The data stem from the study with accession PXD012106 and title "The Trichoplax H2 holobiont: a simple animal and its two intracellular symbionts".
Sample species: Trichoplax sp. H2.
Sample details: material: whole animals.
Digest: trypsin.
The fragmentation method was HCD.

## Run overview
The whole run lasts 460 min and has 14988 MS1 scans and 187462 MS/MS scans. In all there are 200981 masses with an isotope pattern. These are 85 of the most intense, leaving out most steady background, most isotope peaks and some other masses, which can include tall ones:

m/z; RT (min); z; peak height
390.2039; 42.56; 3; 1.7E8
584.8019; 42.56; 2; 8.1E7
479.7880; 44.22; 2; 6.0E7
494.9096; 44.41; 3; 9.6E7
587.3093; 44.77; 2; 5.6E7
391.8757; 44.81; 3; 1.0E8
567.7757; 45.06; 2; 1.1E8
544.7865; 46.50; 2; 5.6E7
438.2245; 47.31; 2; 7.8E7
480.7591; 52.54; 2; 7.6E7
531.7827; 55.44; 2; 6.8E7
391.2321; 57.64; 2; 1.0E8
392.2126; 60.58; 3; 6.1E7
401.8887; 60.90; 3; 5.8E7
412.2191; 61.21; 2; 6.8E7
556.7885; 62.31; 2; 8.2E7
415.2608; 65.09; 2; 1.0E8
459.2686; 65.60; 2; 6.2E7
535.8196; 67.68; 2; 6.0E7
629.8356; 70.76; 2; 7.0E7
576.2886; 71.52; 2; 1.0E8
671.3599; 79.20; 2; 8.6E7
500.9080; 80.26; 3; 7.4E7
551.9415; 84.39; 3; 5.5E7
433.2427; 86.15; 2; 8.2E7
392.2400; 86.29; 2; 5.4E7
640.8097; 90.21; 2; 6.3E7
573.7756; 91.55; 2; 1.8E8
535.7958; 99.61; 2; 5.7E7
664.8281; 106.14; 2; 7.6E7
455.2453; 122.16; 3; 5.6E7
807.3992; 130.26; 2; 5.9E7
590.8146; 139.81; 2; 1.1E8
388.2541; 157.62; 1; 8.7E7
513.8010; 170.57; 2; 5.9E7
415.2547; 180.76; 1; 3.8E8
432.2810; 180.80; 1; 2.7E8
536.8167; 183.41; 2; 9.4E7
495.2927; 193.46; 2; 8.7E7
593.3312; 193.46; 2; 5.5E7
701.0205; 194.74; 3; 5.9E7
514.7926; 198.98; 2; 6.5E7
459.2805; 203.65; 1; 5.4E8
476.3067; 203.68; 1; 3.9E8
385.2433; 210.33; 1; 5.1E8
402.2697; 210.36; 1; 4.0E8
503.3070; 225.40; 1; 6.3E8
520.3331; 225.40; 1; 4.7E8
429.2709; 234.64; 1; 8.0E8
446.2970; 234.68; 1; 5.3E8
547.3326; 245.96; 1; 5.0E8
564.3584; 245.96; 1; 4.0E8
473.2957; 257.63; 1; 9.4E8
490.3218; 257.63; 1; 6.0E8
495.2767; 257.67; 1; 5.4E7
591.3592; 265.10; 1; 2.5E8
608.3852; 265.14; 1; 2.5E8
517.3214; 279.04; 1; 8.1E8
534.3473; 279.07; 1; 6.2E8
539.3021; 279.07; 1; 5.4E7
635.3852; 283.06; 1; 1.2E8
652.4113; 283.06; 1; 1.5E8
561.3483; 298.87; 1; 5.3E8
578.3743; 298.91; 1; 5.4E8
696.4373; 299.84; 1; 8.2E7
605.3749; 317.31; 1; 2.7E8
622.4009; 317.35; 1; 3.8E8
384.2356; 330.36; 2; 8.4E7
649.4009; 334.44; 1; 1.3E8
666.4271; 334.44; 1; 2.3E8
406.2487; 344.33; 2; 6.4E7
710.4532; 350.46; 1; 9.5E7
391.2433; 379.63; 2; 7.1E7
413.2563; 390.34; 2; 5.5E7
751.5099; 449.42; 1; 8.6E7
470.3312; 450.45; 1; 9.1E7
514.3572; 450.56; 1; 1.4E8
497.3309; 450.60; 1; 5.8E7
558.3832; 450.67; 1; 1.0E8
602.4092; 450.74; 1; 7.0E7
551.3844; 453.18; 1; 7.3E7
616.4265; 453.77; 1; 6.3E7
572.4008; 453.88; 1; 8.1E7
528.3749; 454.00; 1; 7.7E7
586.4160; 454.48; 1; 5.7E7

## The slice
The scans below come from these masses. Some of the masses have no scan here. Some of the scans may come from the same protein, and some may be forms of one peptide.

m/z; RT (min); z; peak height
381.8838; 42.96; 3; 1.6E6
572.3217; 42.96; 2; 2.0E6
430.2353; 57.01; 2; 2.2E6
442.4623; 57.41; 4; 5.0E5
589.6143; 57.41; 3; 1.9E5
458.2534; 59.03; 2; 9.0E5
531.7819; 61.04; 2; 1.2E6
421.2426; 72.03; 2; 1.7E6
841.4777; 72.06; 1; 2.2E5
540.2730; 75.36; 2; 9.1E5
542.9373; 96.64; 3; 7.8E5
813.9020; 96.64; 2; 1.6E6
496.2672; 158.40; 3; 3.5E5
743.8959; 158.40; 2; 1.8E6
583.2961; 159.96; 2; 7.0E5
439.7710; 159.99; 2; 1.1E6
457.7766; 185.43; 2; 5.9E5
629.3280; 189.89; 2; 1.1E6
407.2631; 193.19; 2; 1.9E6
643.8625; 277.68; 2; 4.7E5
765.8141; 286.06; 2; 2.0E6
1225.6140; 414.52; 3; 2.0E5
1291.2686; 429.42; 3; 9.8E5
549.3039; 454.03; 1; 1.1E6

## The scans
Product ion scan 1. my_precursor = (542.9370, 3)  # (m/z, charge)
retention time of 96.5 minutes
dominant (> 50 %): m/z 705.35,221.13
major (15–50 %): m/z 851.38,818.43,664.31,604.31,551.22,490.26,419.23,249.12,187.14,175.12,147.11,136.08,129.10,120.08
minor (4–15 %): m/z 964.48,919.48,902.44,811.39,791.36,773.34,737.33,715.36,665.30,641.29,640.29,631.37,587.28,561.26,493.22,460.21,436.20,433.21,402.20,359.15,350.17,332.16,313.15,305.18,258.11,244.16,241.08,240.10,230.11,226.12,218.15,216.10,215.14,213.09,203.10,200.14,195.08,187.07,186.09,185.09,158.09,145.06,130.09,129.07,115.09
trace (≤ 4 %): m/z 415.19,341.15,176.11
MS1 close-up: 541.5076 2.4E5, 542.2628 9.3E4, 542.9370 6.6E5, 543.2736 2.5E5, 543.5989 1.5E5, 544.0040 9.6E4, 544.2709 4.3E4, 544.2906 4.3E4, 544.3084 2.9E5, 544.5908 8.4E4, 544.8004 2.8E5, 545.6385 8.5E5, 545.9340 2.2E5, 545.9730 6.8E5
Ranked matches: {"TFTTQETITNANSAK": 0.99}
From: Glucose-6-phosphate isomerase (TRIADDRAFT_19465, B3RJ35, Trichoplax adhaerens)
Annotated peaks: {"immonium F": 120.08, "y1-H2O": 129.10, "y1-NH3": 130.09, "y1": 147.11, "int(NA-CO)": 158.09, "int(TT-H2O)": 185.09, "int(NA)": 186.09, "int(TI-CO)": 187.14, "y2-H2O": 200.14, "int(TT)": 203.10, "int(TI)": 215.14, "int(TN)": 216.10, "y2": 218.15, "a2": 221.13, "int(TQ)": 230.11, "int(QE-H2O)": 240.10, "b2": 249.12, "int(QE)": 258.11, "y3": 305.18, "b3-H2O": 332.16, "int(TQE-H2O)": 341.15, "b3": 350.17, "int(TQE)": 359.15, "y4-NH3": 402.20, "y4": 419.23, "b4-H2O": 433.21, "int(TTQE)": 460.21, "y5": 490.26, "b5-H2O": 561.26, "y6-NH3": 587.28, "y6": 604.31, "y7": 705.35, "b7-H2O": 791.36, "y8": 818.43, "y9-NH3": 902.44, "y9": 919.48}
Probably co-isolated: KGQTTYDGIIDC[Carbamidomethyl]TR, 3+, precursor 543.26. Ions: y1 175.12, y3 436.20, y4 551.22, y5 664.31, b8 851.38, b9 964.48

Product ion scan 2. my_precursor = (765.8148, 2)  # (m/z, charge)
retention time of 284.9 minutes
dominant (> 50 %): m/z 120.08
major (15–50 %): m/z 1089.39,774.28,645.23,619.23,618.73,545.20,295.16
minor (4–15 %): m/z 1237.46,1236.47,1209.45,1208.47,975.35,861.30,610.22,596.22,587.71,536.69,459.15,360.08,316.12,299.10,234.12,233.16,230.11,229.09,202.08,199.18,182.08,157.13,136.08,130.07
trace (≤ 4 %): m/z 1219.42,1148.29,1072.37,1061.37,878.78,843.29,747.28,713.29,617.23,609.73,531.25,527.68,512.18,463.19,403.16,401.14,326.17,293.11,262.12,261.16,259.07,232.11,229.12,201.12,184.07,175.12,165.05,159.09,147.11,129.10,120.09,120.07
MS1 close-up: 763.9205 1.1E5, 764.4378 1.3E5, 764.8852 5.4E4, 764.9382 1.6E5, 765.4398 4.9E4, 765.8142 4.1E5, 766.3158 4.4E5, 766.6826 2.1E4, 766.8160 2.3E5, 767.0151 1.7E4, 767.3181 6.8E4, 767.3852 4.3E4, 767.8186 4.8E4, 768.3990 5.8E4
Ranked matches: not identified

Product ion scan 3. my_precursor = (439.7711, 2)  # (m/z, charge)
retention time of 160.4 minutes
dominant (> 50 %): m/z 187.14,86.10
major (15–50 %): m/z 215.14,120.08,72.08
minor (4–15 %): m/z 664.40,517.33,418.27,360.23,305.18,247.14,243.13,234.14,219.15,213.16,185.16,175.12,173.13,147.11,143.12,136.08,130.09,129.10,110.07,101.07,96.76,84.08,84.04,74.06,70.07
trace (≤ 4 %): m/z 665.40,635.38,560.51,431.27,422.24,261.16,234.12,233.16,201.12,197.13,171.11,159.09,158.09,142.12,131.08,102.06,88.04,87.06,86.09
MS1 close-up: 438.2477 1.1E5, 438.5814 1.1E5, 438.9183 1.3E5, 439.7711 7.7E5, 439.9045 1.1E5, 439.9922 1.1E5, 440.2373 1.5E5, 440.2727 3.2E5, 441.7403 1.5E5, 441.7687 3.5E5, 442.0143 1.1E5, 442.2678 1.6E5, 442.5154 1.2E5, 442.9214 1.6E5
Ranked matches: {"TLFVIASK": 0.99}
From: Glucose-6-phosphate isomerase (TRIADDRAFT_19465, B3RJ35, Trichoplax adhaerens)
Annotated peaks: {"immonium V": 72.08, "a1": 74.06, "immonium K-NH3": 84.08, "immonium L/I": 86.10, "immonium F": 120.08, "y1-H2O": 129.10, "y1-NH3": 130.09, "y1": 147.11, "int(VI-CO)": 185.16, "a2": 187.14, "b2-H2O": 197.13, "y4-NH3++": 201.12, "int(VI)": 213.16, "b2": 215.14, "int(FV-CO)": 219.15, "int(LF-CO)": 233.16, "y2": 234.14, "int(FV)": 247.14, "int(LF)": 261.16, "y3": 305.18, "y4": 418.27, "int(FVIA)": 431.27, "y5": 517.33, "y6": 664.40}

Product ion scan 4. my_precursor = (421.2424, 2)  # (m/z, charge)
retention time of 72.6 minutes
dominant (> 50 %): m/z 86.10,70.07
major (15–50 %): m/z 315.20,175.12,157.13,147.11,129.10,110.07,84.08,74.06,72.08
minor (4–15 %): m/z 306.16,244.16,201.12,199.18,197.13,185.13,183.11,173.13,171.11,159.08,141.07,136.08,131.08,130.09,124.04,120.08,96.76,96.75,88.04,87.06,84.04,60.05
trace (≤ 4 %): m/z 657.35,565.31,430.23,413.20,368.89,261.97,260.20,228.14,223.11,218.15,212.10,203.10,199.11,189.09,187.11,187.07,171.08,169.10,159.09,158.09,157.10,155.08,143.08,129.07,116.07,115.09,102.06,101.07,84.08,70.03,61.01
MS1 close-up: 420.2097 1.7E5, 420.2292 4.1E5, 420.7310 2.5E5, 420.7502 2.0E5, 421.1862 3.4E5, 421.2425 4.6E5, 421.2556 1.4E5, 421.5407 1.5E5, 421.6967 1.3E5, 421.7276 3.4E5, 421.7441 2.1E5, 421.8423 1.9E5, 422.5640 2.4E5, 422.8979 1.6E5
Ranked matches: {"LANLDPAK": 0.98}
From: Glucose-6-phosphate isomerase (TRIADDRAFT_19465, B3RJ35, Trichoplax adhaerens)
Annotated peaks: {"immonium P": 70.07, "immonium K-NH3": 84.08, "immonium L/I": 86.10, "immonium N": 87.06, "immonium D": 88.04, "y1-H2O": 129.10, "y1-NH3": 130.09, "y1": 147.11, "a2": 157.13, "int(PA)": 169.10, "b2": 185.13, "y2-NH3": 201.12, "y2": 218.15, "int(NL)": 228.14, "y3": 315.20, "y4-NH3": 413.20, "y4": 430.23, "y6": 657.35}

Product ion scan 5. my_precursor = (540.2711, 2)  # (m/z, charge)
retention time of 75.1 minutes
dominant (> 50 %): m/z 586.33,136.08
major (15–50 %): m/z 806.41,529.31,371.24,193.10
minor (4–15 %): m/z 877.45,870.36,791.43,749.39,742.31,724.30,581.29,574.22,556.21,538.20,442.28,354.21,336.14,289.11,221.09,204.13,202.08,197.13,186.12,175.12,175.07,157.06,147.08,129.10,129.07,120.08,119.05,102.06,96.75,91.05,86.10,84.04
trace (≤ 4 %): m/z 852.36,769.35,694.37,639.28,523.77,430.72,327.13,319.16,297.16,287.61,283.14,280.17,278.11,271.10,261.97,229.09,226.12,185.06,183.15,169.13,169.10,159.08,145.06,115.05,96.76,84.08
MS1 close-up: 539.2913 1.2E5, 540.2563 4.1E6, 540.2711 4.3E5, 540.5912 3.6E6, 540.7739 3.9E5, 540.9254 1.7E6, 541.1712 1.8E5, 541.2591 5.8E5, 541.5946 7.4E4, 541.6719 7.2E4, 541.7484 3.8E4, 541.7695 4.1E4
Ranked matches: {"SNSPIYVDGK": 0.99}
From: Glucose-6-phosphate isomerase (TRIADDRAFT_19465, B3RJ35, Trichoplax adhaerens)
Annotated peaks: {"immonium K-NH3": 84.08, "immonium L/I": 86.10, "y1-H2O": 129.10, "immonium Y": 136.08, "b2-NH3": 185.06, "y2-H2O": 186.12, "b2": 202.08, "y2": 204.13, "b3-H2O": 271.10, "b3": 289.11, "y3": 319.16, "y8-H2O++": 430.72, "y5": 581.29, "y6": 694.37, "y7": 791.43}
Probably co-isolated: SSGGGGGGGPAAGYGSAPVR, 3+, precursor 540.26. Ions: b2 175.07, y1 175.12, y3 371.24, y4 442.28, y5 529.31, b9 574.22, y6 586.33, b11 742.31, y7 749.39, y8 806.41, b13 870.36, y9 877.45

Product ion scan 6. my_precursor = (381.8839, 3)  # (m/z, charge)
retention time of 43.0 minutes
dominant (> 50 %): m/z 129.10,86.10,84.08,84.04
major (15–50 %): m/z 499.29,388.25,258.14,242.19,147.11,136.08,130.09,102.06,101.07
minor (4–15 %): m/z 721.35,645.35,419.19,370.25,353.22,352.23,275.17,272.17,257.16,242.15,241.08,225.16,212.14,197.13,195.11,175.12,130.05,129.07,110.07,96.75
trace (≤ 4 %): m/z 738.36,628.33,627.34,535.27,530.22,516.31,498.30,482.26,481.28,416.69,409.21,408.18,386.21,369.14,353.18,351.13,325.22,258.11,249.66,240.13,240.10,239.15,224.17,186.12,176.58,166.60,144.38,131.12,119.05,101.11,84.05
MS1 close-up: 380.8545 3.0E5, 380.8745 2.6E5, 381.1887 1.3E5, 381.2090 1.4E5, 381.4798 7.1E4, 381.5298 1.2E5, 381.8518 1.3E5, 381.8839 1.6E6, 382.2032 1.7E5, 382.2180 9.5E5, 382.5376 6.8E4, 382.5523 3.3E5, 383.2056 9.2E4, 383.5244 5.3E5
Ranked matches: {"KLQEEQLQK": 0.99}
From: ATPase inhibitor, mitochondrial (TRIADDRAFT_61171, B3SA83, Trichoplax adhaerens)
Annotated peaks: {"immonium E-H2O": 84.04, "immonium K-NH3": 84.08, "immonium L/I": 86.10, "immonium Q": 101.07, "a1": 101.11, "immonium E": 102.06, "y1-H2O": 129.10, "y1-NH3": 130.09, "y1": 147.11, "b2-H2O": 224.17, "b2-NH3": 225.16, "b2": 242.19, "y2-H2O": 257.16, "y2-NH3": 258.14, "y2": 275.17, "b3-H2O": 352.23, "b3-NH3": 353.22, "b3": 370.25, "y3": 388.25, "b4-H2O": 481.28, "b4-NH3": 482.26, "y4-H2O": 498.30, "b4": 499.29, "y4": 516.31, "y5-H2O": 627.34, "b5": 628.33, "y5": 645.35}

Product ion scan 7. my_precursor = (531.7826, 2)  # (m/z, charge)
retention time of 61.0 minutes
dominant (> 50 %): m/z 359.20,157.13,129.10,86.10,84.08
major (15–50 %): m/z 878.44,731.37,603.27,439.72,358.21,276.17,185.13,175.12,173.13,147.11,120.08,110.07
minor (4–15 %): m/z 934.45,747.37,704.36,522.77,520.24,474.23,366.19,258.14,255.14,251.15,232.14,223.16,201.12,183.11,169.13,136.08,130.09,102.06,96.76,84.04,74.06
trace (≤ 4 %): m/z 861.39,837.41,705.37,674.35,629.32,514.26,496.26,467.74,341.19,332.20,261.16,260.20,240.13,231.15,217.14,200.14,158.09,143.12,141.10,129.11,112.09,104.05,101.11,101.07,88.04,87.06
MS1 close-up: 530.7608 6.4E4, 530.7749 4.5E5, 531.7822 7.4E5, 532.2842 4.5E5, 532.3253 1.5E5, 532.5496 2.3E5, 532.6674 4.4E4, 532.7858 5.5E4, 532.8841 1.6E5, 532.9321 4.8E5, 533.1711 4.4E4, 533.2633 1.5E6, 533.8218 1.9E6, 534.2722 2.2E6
Ranked matches: {"ALFKEDPSR": 0.99}
From: Glucose-6-phosphate isomerase (TRIADDRAFT_19465, B3RJ35, Trichoplax adhaerens)
Annotated peaks: {"immonium E-H2O": 84.04, "immonium K-NH3": 84.08, "immonium L/I": 86.10, "immonium D": 88.04, "immonium K": 101.11, "immonium E": 102.06, "immonium R-NH3": 112.09, "immonium F": 120.08, "immonium R": 129.11, "a2": 157.13, "y1-NH3": 158.09, "y1": 175.12, "b2": 185.13, "int(KE-H2O)": 240.13, "int(KE)": 258.14, "int(FK)": 276.17, "b3": 332.20, "y3-H2O": 341.19, "y3": 359.20, "y6++": 366.19, "y7++": 439.72, "y4": 474.23, "y8++": 496.26, "int(FKED)": 520.24, "prec-H2O++": 522.77, "y5": 603.27, "b6": 704.36, "y6": 731.37, "y7": 878.44}

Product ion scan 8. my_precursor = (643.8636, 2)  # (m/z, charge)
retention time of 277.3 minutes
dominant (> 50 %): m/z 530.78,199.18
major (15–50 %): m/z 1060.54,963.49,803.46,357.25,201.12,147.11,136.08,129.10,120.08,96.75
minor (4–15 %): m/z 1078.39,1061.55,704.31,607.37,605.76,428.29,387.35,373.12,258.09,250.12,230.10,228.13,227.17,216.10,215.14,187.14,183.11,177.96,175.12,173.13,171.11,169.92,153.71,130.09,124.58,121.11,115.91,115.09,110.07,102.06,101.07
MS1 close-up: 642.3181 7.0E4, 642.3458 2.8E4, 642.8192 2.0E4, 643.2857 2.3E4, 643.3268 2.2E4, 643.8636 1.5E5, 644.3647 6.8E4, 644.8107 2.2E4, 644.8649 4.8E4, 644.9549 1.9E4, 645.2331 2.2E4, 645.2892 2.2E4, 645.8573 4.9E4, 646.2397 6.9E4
Ranked matches: {"LIPC[Carbamidomethyl]DFLAPIK": 0.99}
From: Glucose-6-phosphate isomerase (TRIADDRAFT_19465, B3RJ35, Trichoplax adhaerens)
Annotated peaks: {"immonium F": 120.08, "y1-H2O": 129.10, "y1-NH3": 130.09, "y1": 147.11, "a2": 199.18, "b2": 227.17, "int(PC[Carbamidomethyl]-CO)": 230.10, "int(PC[Carbamidomethyl])": 258.09, "y3": 357.25, "int(PC[Carbamidomethyl]D)": 373.12, "y4": 428.29, "y9++": 530.78, "int(PC[Carbamidomethyl]DFLA)": 704.31, "y7": 803.46, "y8": 963.49, "y9": 1060.54}

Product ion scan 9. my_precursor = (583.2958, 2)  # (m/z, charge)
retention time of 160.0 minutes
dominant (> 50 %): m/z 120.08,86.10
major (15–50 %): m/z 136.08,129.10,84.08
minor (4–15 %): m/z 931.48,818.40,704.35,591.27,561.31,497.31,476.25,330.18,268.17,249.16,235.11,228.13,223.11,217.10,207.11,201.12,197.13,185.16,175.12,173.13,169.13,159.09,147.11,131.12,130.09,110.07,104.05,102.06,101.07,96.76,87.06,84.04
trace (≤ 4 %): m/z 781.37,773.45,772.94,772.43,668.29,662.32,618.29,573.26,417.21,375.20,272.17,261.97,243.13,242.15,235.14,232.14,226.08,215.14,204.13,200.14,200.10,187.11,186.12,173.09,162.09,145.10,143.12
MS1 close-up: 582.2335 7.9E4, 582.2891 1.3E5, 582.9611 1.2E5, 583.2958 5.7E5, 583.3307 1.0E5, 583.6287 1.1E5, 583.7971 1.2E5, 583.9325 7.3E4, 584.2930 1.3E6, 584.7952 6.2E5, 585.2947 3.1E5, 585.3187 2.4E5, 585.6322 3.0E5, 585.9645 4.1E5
Ranked matches: {"FSLNLDTGNGK": 0.99}
From: Glucose-6-phosphate isomerase (TRIADDRAFT_19465, B3RJ35, Trichoplax adhaerens)
Annotated peaks: {"immonium K-NH3": 84.08, "immonium L/I": 86.10, "immonium N": 87.06, "immonium F": 120.08, "y1-H2O": 129.10, "y1-NH3": 130.09, "y1": 147.11, "int(SL-CO)": 173.13, "y2-H2O": 186.12, "y2-NH3": 187.11, "int(LN-CO)": 200.14, "int(SL)": 201.12, "y2": 204.13, "a2": 207.11, "b2-H2O": 217.10, "int(LN)": 228.13, "b2": 235.11, "b3-H2O": 330.18, "y4": 375.20, "y5": 476.25, "y6-H2O": 573.26, "y6": 591.27, "y7": 704.35, "y8": 818.40, "y9": 931.48}

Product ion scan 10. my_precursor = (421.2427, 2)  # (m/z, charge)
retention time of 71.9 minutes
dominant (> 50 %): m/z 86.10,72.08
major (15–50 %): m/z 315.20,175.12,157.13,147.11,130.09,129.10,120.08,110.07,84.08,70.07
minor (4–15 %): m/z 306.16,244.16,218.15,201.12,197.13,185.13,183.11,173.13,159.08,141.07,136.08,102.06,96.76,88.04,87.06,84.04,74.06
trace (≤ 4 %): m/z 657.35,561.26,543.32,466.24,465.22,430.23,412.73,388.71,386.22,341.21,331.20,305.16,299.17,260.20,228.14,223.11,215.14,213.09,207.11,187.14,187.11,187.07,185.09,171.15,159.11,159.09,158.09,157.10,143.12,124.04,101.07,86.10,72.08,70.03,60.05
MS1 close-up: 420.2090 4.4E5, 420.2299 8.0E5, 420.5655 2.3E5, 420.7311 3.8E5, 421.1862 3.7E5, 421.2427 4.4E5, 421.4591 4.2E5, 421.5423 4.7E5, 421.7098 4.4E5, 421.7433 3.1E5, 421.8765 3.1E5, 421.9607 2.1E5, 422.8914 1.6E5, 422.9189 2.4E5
The same precursor as scan 4. Recurring here: that scan's b2, y1, y2, y3, y4 and y6.
Ranked matches: {"LANLDPAK": 0.99}
From: Glucose-6-phosphate isomerase (TRIADDRAFT_19465, B3RJ35, Trichoplax adhaerens)
Annotated peaks: {"immonium P": 70.07, "immonium K-NH3": 84.08, "immonium L/I": 86.10, "immonium N": 87.06, "immonium D": 88.04, "y1-H2O": 129.10, "y1-NH3": 130.09, "y1": 147.11, "a2": 157.13, "int(DP-CO)": 185.09, "b2": 185.13, "y2-NH3": 201.12, "int(DP)": 213.09, "y2": 218.15, "int(NL)": 228.14, "b3": 299.17, "y3": 315.20, "prec-NH3++": 412.73, "y4": 430.23, "y5": 543.32, "y6": 657.35}

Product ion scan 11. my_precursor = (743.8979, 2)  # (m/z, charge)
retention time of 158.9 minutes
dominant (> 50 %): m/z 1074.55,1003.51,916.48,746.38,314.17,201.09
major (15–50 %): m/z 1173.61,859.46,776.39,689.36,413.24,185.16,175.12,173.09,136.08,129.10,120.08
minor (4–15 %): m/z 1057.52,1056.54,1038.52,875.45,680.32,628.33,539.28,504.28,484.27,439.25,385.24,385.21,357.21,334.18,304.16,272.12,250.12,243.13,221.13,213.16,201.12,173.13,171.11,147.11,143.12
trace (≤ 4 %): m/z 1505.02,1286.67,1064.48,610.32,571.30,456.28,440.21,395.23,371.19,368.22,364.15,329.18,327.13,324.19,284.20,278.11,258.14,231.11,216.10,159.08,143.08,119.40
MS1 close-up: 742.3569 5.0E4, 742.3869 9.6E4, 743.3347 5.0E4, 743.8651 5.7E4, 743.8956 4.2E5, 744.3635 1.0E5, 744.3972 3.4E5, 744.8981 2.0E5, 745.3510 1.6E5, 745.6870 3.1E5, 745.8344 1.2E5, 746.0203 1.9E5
Ranked matches: {"AELVASGIGGQSLER": 0.99}
From: Glucose-6-phosphate isomerase (TRIADDRAFT_19465, B3RJ35, Trichoplax adhaerens)
Annotated peaks: {"int(VA-CO)": 143.12, "int(AS)": 159.08, "int(VA)": 171.11, "a2": 173.09, "int(SL-CO)": 173.13, "y1": 175.12, "int(LV-CO)": 185.16, "b2": 201.09, "int(SL)": 201.12, "int(LV)": 213.16, "int(QS)": 216.10, "int(EL)": 243.13, "int(VAS)": 258.14, "int(LVA)": 284.20, "y2": 304.16, "b3": 314.17, "int(QSL)": 329.18, "a4": 385.24, "b4-H2O": 395.23, "b4": 413.24, "a5": 456.28, "b5": 484.27, "y4": 504.28, "b6": 571.30, "b7-H2O": 610.32, "b7": 628.33, "y6": 689.36, "y7": 746.38, "y8": 859.46, "y9": 916.48, "y10": 1003.51, "y11-H2O": 1056.54, "y11-NH3": 1057.52, "y11": 1074.55, "y12": 1173.61}

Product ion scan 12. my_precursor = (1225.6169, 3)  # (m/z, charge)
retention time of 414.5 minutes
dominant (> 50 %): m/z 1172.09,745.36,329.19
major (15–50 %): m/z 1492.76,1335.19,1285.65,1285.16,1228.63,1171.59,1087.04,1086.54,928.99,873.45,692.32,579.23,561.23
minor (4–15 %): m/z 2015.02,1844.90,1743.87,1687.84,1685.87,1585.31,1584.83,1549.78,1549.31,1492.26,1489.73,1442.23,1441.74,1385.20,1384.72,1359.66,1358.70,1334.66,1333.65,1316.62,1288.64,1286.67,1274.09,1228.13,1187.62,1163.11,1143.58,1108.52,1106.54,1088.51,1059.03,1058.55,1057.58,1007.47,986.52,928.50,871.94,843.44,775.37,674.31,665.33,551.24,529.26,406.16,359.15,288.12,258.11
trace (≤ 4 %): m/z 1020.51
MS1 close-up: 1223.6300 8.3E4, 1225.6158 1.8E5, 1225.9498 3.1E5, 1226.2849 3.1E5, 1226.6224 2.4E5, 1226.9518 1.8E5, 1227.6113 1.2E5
Ranked matches: {"GYTGEAITDVVNIGIGGSDLGPVMATEALKPFGDGPR": 0.90}
From: Glucose-6-phosphate isomerase (TRIADDRAFT_19465, B3RJ35, Trichoplax adhaerens)
Annotated peaks: {"int(GEA)": 258.11, "int(TGE)": 288.12, "y3": 329.19, "int(TGEA)": 359.15, "a6": 551.24, "b6-H2O": 561.23, "b6": 579.23, "b7-H2O": 674.31, "b7": 692.32, "y7": 745.36, "b8-H2O": 775.37, "y16++": 843.44, "y17++": 871.94, "y8": 873.45, "y18++": 928.50, "y18++ M+1": 928.99, "b10": 1007.47, "y20-H2O++": 1020.51, "y10": 1057.58, "y22++": 1086.54, "y22++ M+1": 1087.04, "b11-H2O": 1088.51, "b11": 1106.54, "y24++": 1171.59, "y24++ M+1": 1172.09, "y25++": 1228.13, "y26++": 1285.16, "y26++ M+1": 1285.65, "b13-NH3": 1316.62, "b13": 1333.65, "y13": 1358.70, "y29++": 1441.74, "y14": 1489.73, "y30++": 1492.26, "y30++ M+1": 1492.76, "y16": 1685.87, "b18-NH3": 1687.84}

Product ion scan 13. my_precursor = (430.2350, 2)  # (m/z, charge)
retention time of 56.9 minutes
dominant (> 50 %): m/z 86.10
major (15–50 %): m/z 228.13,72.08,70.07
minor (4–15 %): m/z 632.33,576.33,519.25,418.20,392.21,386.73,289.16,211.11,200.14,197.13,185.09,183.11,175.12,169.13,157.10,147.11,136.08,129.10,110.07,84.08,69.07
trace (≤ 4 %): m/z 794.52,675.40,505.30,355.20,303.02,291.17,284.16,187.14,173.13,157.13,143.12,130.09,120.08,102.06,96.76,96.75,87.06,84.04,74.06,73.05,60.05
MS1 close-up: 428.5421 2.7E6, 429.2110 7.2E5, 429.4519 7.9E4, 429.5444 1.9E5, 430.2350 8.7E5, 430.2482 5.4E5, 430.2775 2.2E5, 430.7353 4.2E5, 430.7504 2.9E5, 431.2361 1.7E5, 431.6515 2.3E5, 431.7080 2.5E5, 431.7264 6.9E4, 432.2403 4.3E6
Ranked matches: {"INITENR": 0.85, "none of these": 0.15}
From: Glucose-6-phosphate isomerase (TRIADDRAFT_19465, B3RJ35, Trichoplax adhaerens)
Annotated peaks: {"immonium T": 74.06, "immonium E-H2O": 84.04, "immonium L/I": 86.10, "immonium N": 87.06, "immonium E": 102.06, "y1": 175.12, "a2": 200.14, "b2-NH3": 211.11, "b2": 228.13, "y2": 289.16, "y3": 418.20, "y4": 519.25, "y5": 632.33}

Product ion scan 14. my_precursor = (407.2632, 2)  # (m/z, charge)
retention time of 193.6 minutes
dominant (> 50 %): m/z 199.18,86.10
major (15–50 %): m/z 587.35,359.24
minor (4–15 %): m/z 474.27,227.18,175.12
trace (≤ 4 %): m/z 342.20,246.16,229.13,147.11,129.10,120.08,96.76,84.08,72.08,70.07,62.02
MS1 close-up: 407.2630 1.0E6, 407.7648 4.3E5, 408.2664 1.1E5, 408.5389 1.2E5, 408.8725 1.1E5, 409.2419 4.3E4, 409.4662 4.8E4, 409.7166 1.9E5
Ranked matches: {"LLLDLAR": 0.99}
From: Glucose-6-phosphate isomerase (TRIADDRAFT_19465, B3RJ35, Trichoplax adhaerens)
Annotated peaks: {"immonium L/I": 86.10, "y1": 175.12, "a2": 199.18, "b2": 227.18, "y2-NH3": 229.13, "y2": 246.16, "y6-NH3++": 342.20, "y3": 359.24, "y4": 474.27, "y5": 587.35}

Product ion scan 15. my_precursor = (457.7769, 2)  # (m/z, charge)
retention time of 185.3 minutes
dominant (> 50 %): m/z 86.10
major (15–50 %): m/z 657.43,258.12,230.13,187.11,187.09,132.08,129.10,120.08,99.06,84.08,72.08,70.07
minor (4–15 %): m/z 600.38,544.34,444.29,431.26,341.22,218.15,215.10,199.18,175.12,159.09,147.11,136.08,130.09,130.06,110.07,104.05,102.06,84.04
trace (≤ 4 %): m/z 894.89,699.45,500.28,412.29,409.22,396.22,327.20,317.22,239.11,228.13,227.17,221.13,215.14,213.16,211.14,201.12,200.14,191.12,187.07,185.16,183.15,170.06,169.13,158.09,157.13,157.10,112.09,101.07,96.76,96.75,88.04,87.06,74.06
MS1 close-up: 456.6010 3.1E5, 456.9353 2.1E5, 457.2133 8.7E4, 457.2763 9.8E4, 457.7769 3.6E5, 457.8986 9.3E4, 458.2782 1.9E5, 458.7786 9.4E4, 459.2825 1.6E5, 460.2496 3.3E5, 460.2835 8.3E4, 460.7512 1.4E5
Ranked matches: {"AWLLNVAK": 0.99}
From: Glucose-6-phosphate isomerase (TRIADDRAFT_19465, B3RJ35, Trichoplax adhaerens)
Annotated peaks: {"immonium V": 72.08, "immonium K-NH3": 84.08, "immonium L/I": 86.10, "immonium N": 87.06, "y1-H2O": 129.10, "y1-NH3": 130.09, "y1": 147.11, "immonium W": 159.09, "int(LL-CO)": 199.18, "y2-H2O": 200.14, "y2-NH3": 201.12, "y2": 218.15, "int(LL)": 227.17, "int(LN)": 228.13, "a2": 230.13, "b2": 258.12, "y3": 317.22, "int(LNV)": 327.20, "int(LLN)": 341.22, "y4": 431.26, "y5": 544.34, "y6": 657.43}

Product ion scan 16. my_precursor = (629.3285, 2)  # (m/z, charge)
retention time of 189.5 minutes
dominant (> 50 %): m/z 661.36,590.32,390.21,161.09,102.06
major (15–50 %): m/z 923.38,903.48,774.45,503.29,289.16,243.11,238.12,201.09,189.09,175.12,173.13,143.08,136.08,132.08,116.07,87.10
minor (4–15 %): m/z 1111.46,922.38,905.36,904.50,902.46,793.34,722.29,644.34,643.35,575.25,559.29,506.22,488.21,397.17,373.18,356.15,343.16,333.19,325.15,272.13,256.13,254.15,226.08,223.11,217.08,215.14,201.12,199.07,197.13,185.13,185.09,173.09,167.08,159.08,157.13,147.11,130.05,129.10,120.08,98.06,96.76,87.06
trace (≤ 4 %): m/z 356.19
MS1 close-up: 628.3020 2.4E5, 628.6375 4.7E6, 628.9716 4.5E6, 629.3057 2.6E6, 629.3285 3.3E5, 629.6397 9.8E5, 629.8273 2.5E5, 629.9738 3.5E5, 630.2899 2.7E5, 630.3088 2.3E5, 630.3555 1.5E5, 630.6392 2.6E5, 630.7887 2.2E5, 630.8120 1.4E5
Ranked matches: {"NQLTELPEWK": 0.90}
From: Glucose-6-phosphate isomerase (TRIADDRAFT_19465, B3RJ35, Trichoplax adhaerens)
Annotated peaks: {"a1": 87.06, "immonium E": 102.06, "y1-H2O": 129.10, "y1": 147.11, "b2-NH3": 226.08, "b2": 243.11, "y2": 333.19, "b3": 356.19, "y4": 559.29, "y7": 902.46}

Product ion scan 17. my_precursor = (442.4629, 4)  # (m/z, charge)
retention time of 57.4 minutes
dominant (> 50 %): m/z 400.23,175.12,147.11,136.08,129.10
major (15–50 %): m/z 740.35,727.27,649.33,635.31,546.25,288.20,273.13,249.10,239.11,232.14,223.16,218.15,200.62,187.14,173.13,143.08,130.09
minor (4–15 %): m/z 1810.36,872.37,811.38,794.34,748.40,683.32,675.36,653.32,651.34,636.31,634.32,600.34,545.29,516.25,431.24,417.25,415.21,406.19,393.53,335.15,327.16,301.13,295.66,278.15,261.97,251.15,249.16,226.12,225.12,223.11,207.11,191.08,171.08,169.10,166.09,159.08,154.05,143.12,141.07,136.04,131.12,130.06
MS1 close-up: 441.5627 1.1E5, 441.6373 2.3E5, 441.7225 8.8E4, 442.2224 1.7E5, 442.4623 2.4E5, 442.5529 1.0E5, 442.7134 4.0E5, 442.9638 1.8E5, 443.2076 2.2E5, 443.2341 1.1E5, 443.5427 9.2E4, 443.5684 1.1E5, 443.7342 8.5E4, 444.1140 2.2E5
Ranked matches: {"LQEHYADVASHTHMK": 0.99}
From: Glucose-6-phosphate isomerase (TRIADDRAFT_19465, B3RJ35, Trichoplax adhaerens)
Annotated peaks: {"y1-H2O": 129.10, "y1-NH3": 130.09, "immonium Y": 136.08, "y1": 147.11, "b2-NH3": 225.12, "y2": 278.15, "y5++": 327.16, "y7++": 406.19, "y3": 415.21, "y4": 516.25, "y5-H2O": 635.31, "y5": 653.32, "y6": 740.35, "y7": 811.38}

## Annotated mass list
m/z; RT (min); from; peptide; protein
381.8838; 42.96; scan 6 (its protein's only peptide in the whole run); KLQEEQLQK; ATPase inhibitor, mitochondrial (B3SA83) (rests on one peptide)
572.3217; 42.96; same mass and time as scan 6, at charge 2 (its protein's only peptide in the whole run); KLQEEQLQK; ATPase inhibitor, mitochondrial (B3SA83) (rests on one peptide)
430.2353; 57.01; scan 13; INITENR; Glucose-6-phosphate isomerase (B3RJ35)
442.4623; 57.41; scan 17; LQEHYADVASHTHMK; Glucose-6-phosphate isomerase (B3RJ35)
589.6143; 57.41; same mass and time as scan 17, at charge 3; LQEHYADVASHTHMK; Glucose-6-phosphate isomerase (B3RJ35)
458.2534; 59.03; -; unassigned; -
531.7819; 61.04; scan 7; ALFKEDPSR; Glucose-6-phosphate isomerase (B3RJ35)
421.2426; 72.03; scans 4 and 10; LANLDPAK; Glucose-6-phosphate isomerase (B3RJ35)
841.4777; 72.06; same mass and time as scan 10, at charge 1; LANLDPAK; Glucose-6-phosphate isomerase (B3RJ35)
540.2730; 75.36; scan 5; SNSPIYVDGK; Glucose-6-phosphate isomerase (B3RJ35)
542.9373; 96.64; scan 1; TFTTQETITNANSAK; Glucose-6-phosphate isomerase (B3RJ35)
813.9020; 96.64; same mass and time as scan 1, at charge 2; TFTTQETITNANSAK; Glucose-6-phosphate isomerase (B3RJ35)
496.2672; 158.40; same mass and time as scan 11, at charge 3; AELVASGIGGQSLER; Glucose-6-phosphate isomerase (B3RJ35)
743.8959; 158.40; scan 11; AELVASGIGGQSLER; Glucose-6-phosphate isomerase (B3RJ35)
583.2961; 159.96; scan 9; FSLNLDTGNGK; Glucose-6-phosphate isomerase (B3RJ35)
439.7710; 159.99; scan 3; TLFVIASK; Glucose-6-phosphate isomerase (B3RJ35)
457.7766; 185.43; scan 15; AWLLNVAK; Glucose-6-phosphate isomerase (B3RJ35)
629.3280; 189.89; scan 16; NQLTELPEWK; Glucose-6-phosphate isomerase (B3RJ35)
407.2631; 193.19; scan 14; LLLDLAR; Glucose-6-phosphate isomerase (B3RJ35)
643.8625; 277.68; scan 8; LIPC[Carbamidomethyl]DFLAPIK; Glucose-6-phosphate isomerase (B3RJ35)
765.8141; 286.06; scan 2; unassigned; -
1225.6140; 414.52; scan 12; GYTGEAITDVVNIGIGGSDLGPVMATEALKPFGDGPR; Glucose-6-phosphate isomerase (B3RJ35)
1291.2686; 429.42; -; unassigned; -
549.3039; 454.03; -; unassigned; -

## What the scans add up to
- Scans 1, 3, 4, 5, 7, 8, 9, 10, 11, 12, 13, 14, 15, 16 and 17: 14 peptides of Glucose-6-phosphate isomerase (TRIADDRAFT_19465, B3RJ35, Trichoplax adhaerens). These scans cover residues 6-15, 17-40, 44-54, 71-77, 94-100, 111-120, 147-183, 199-237, 405-415 and 451-465 of its 558 residues.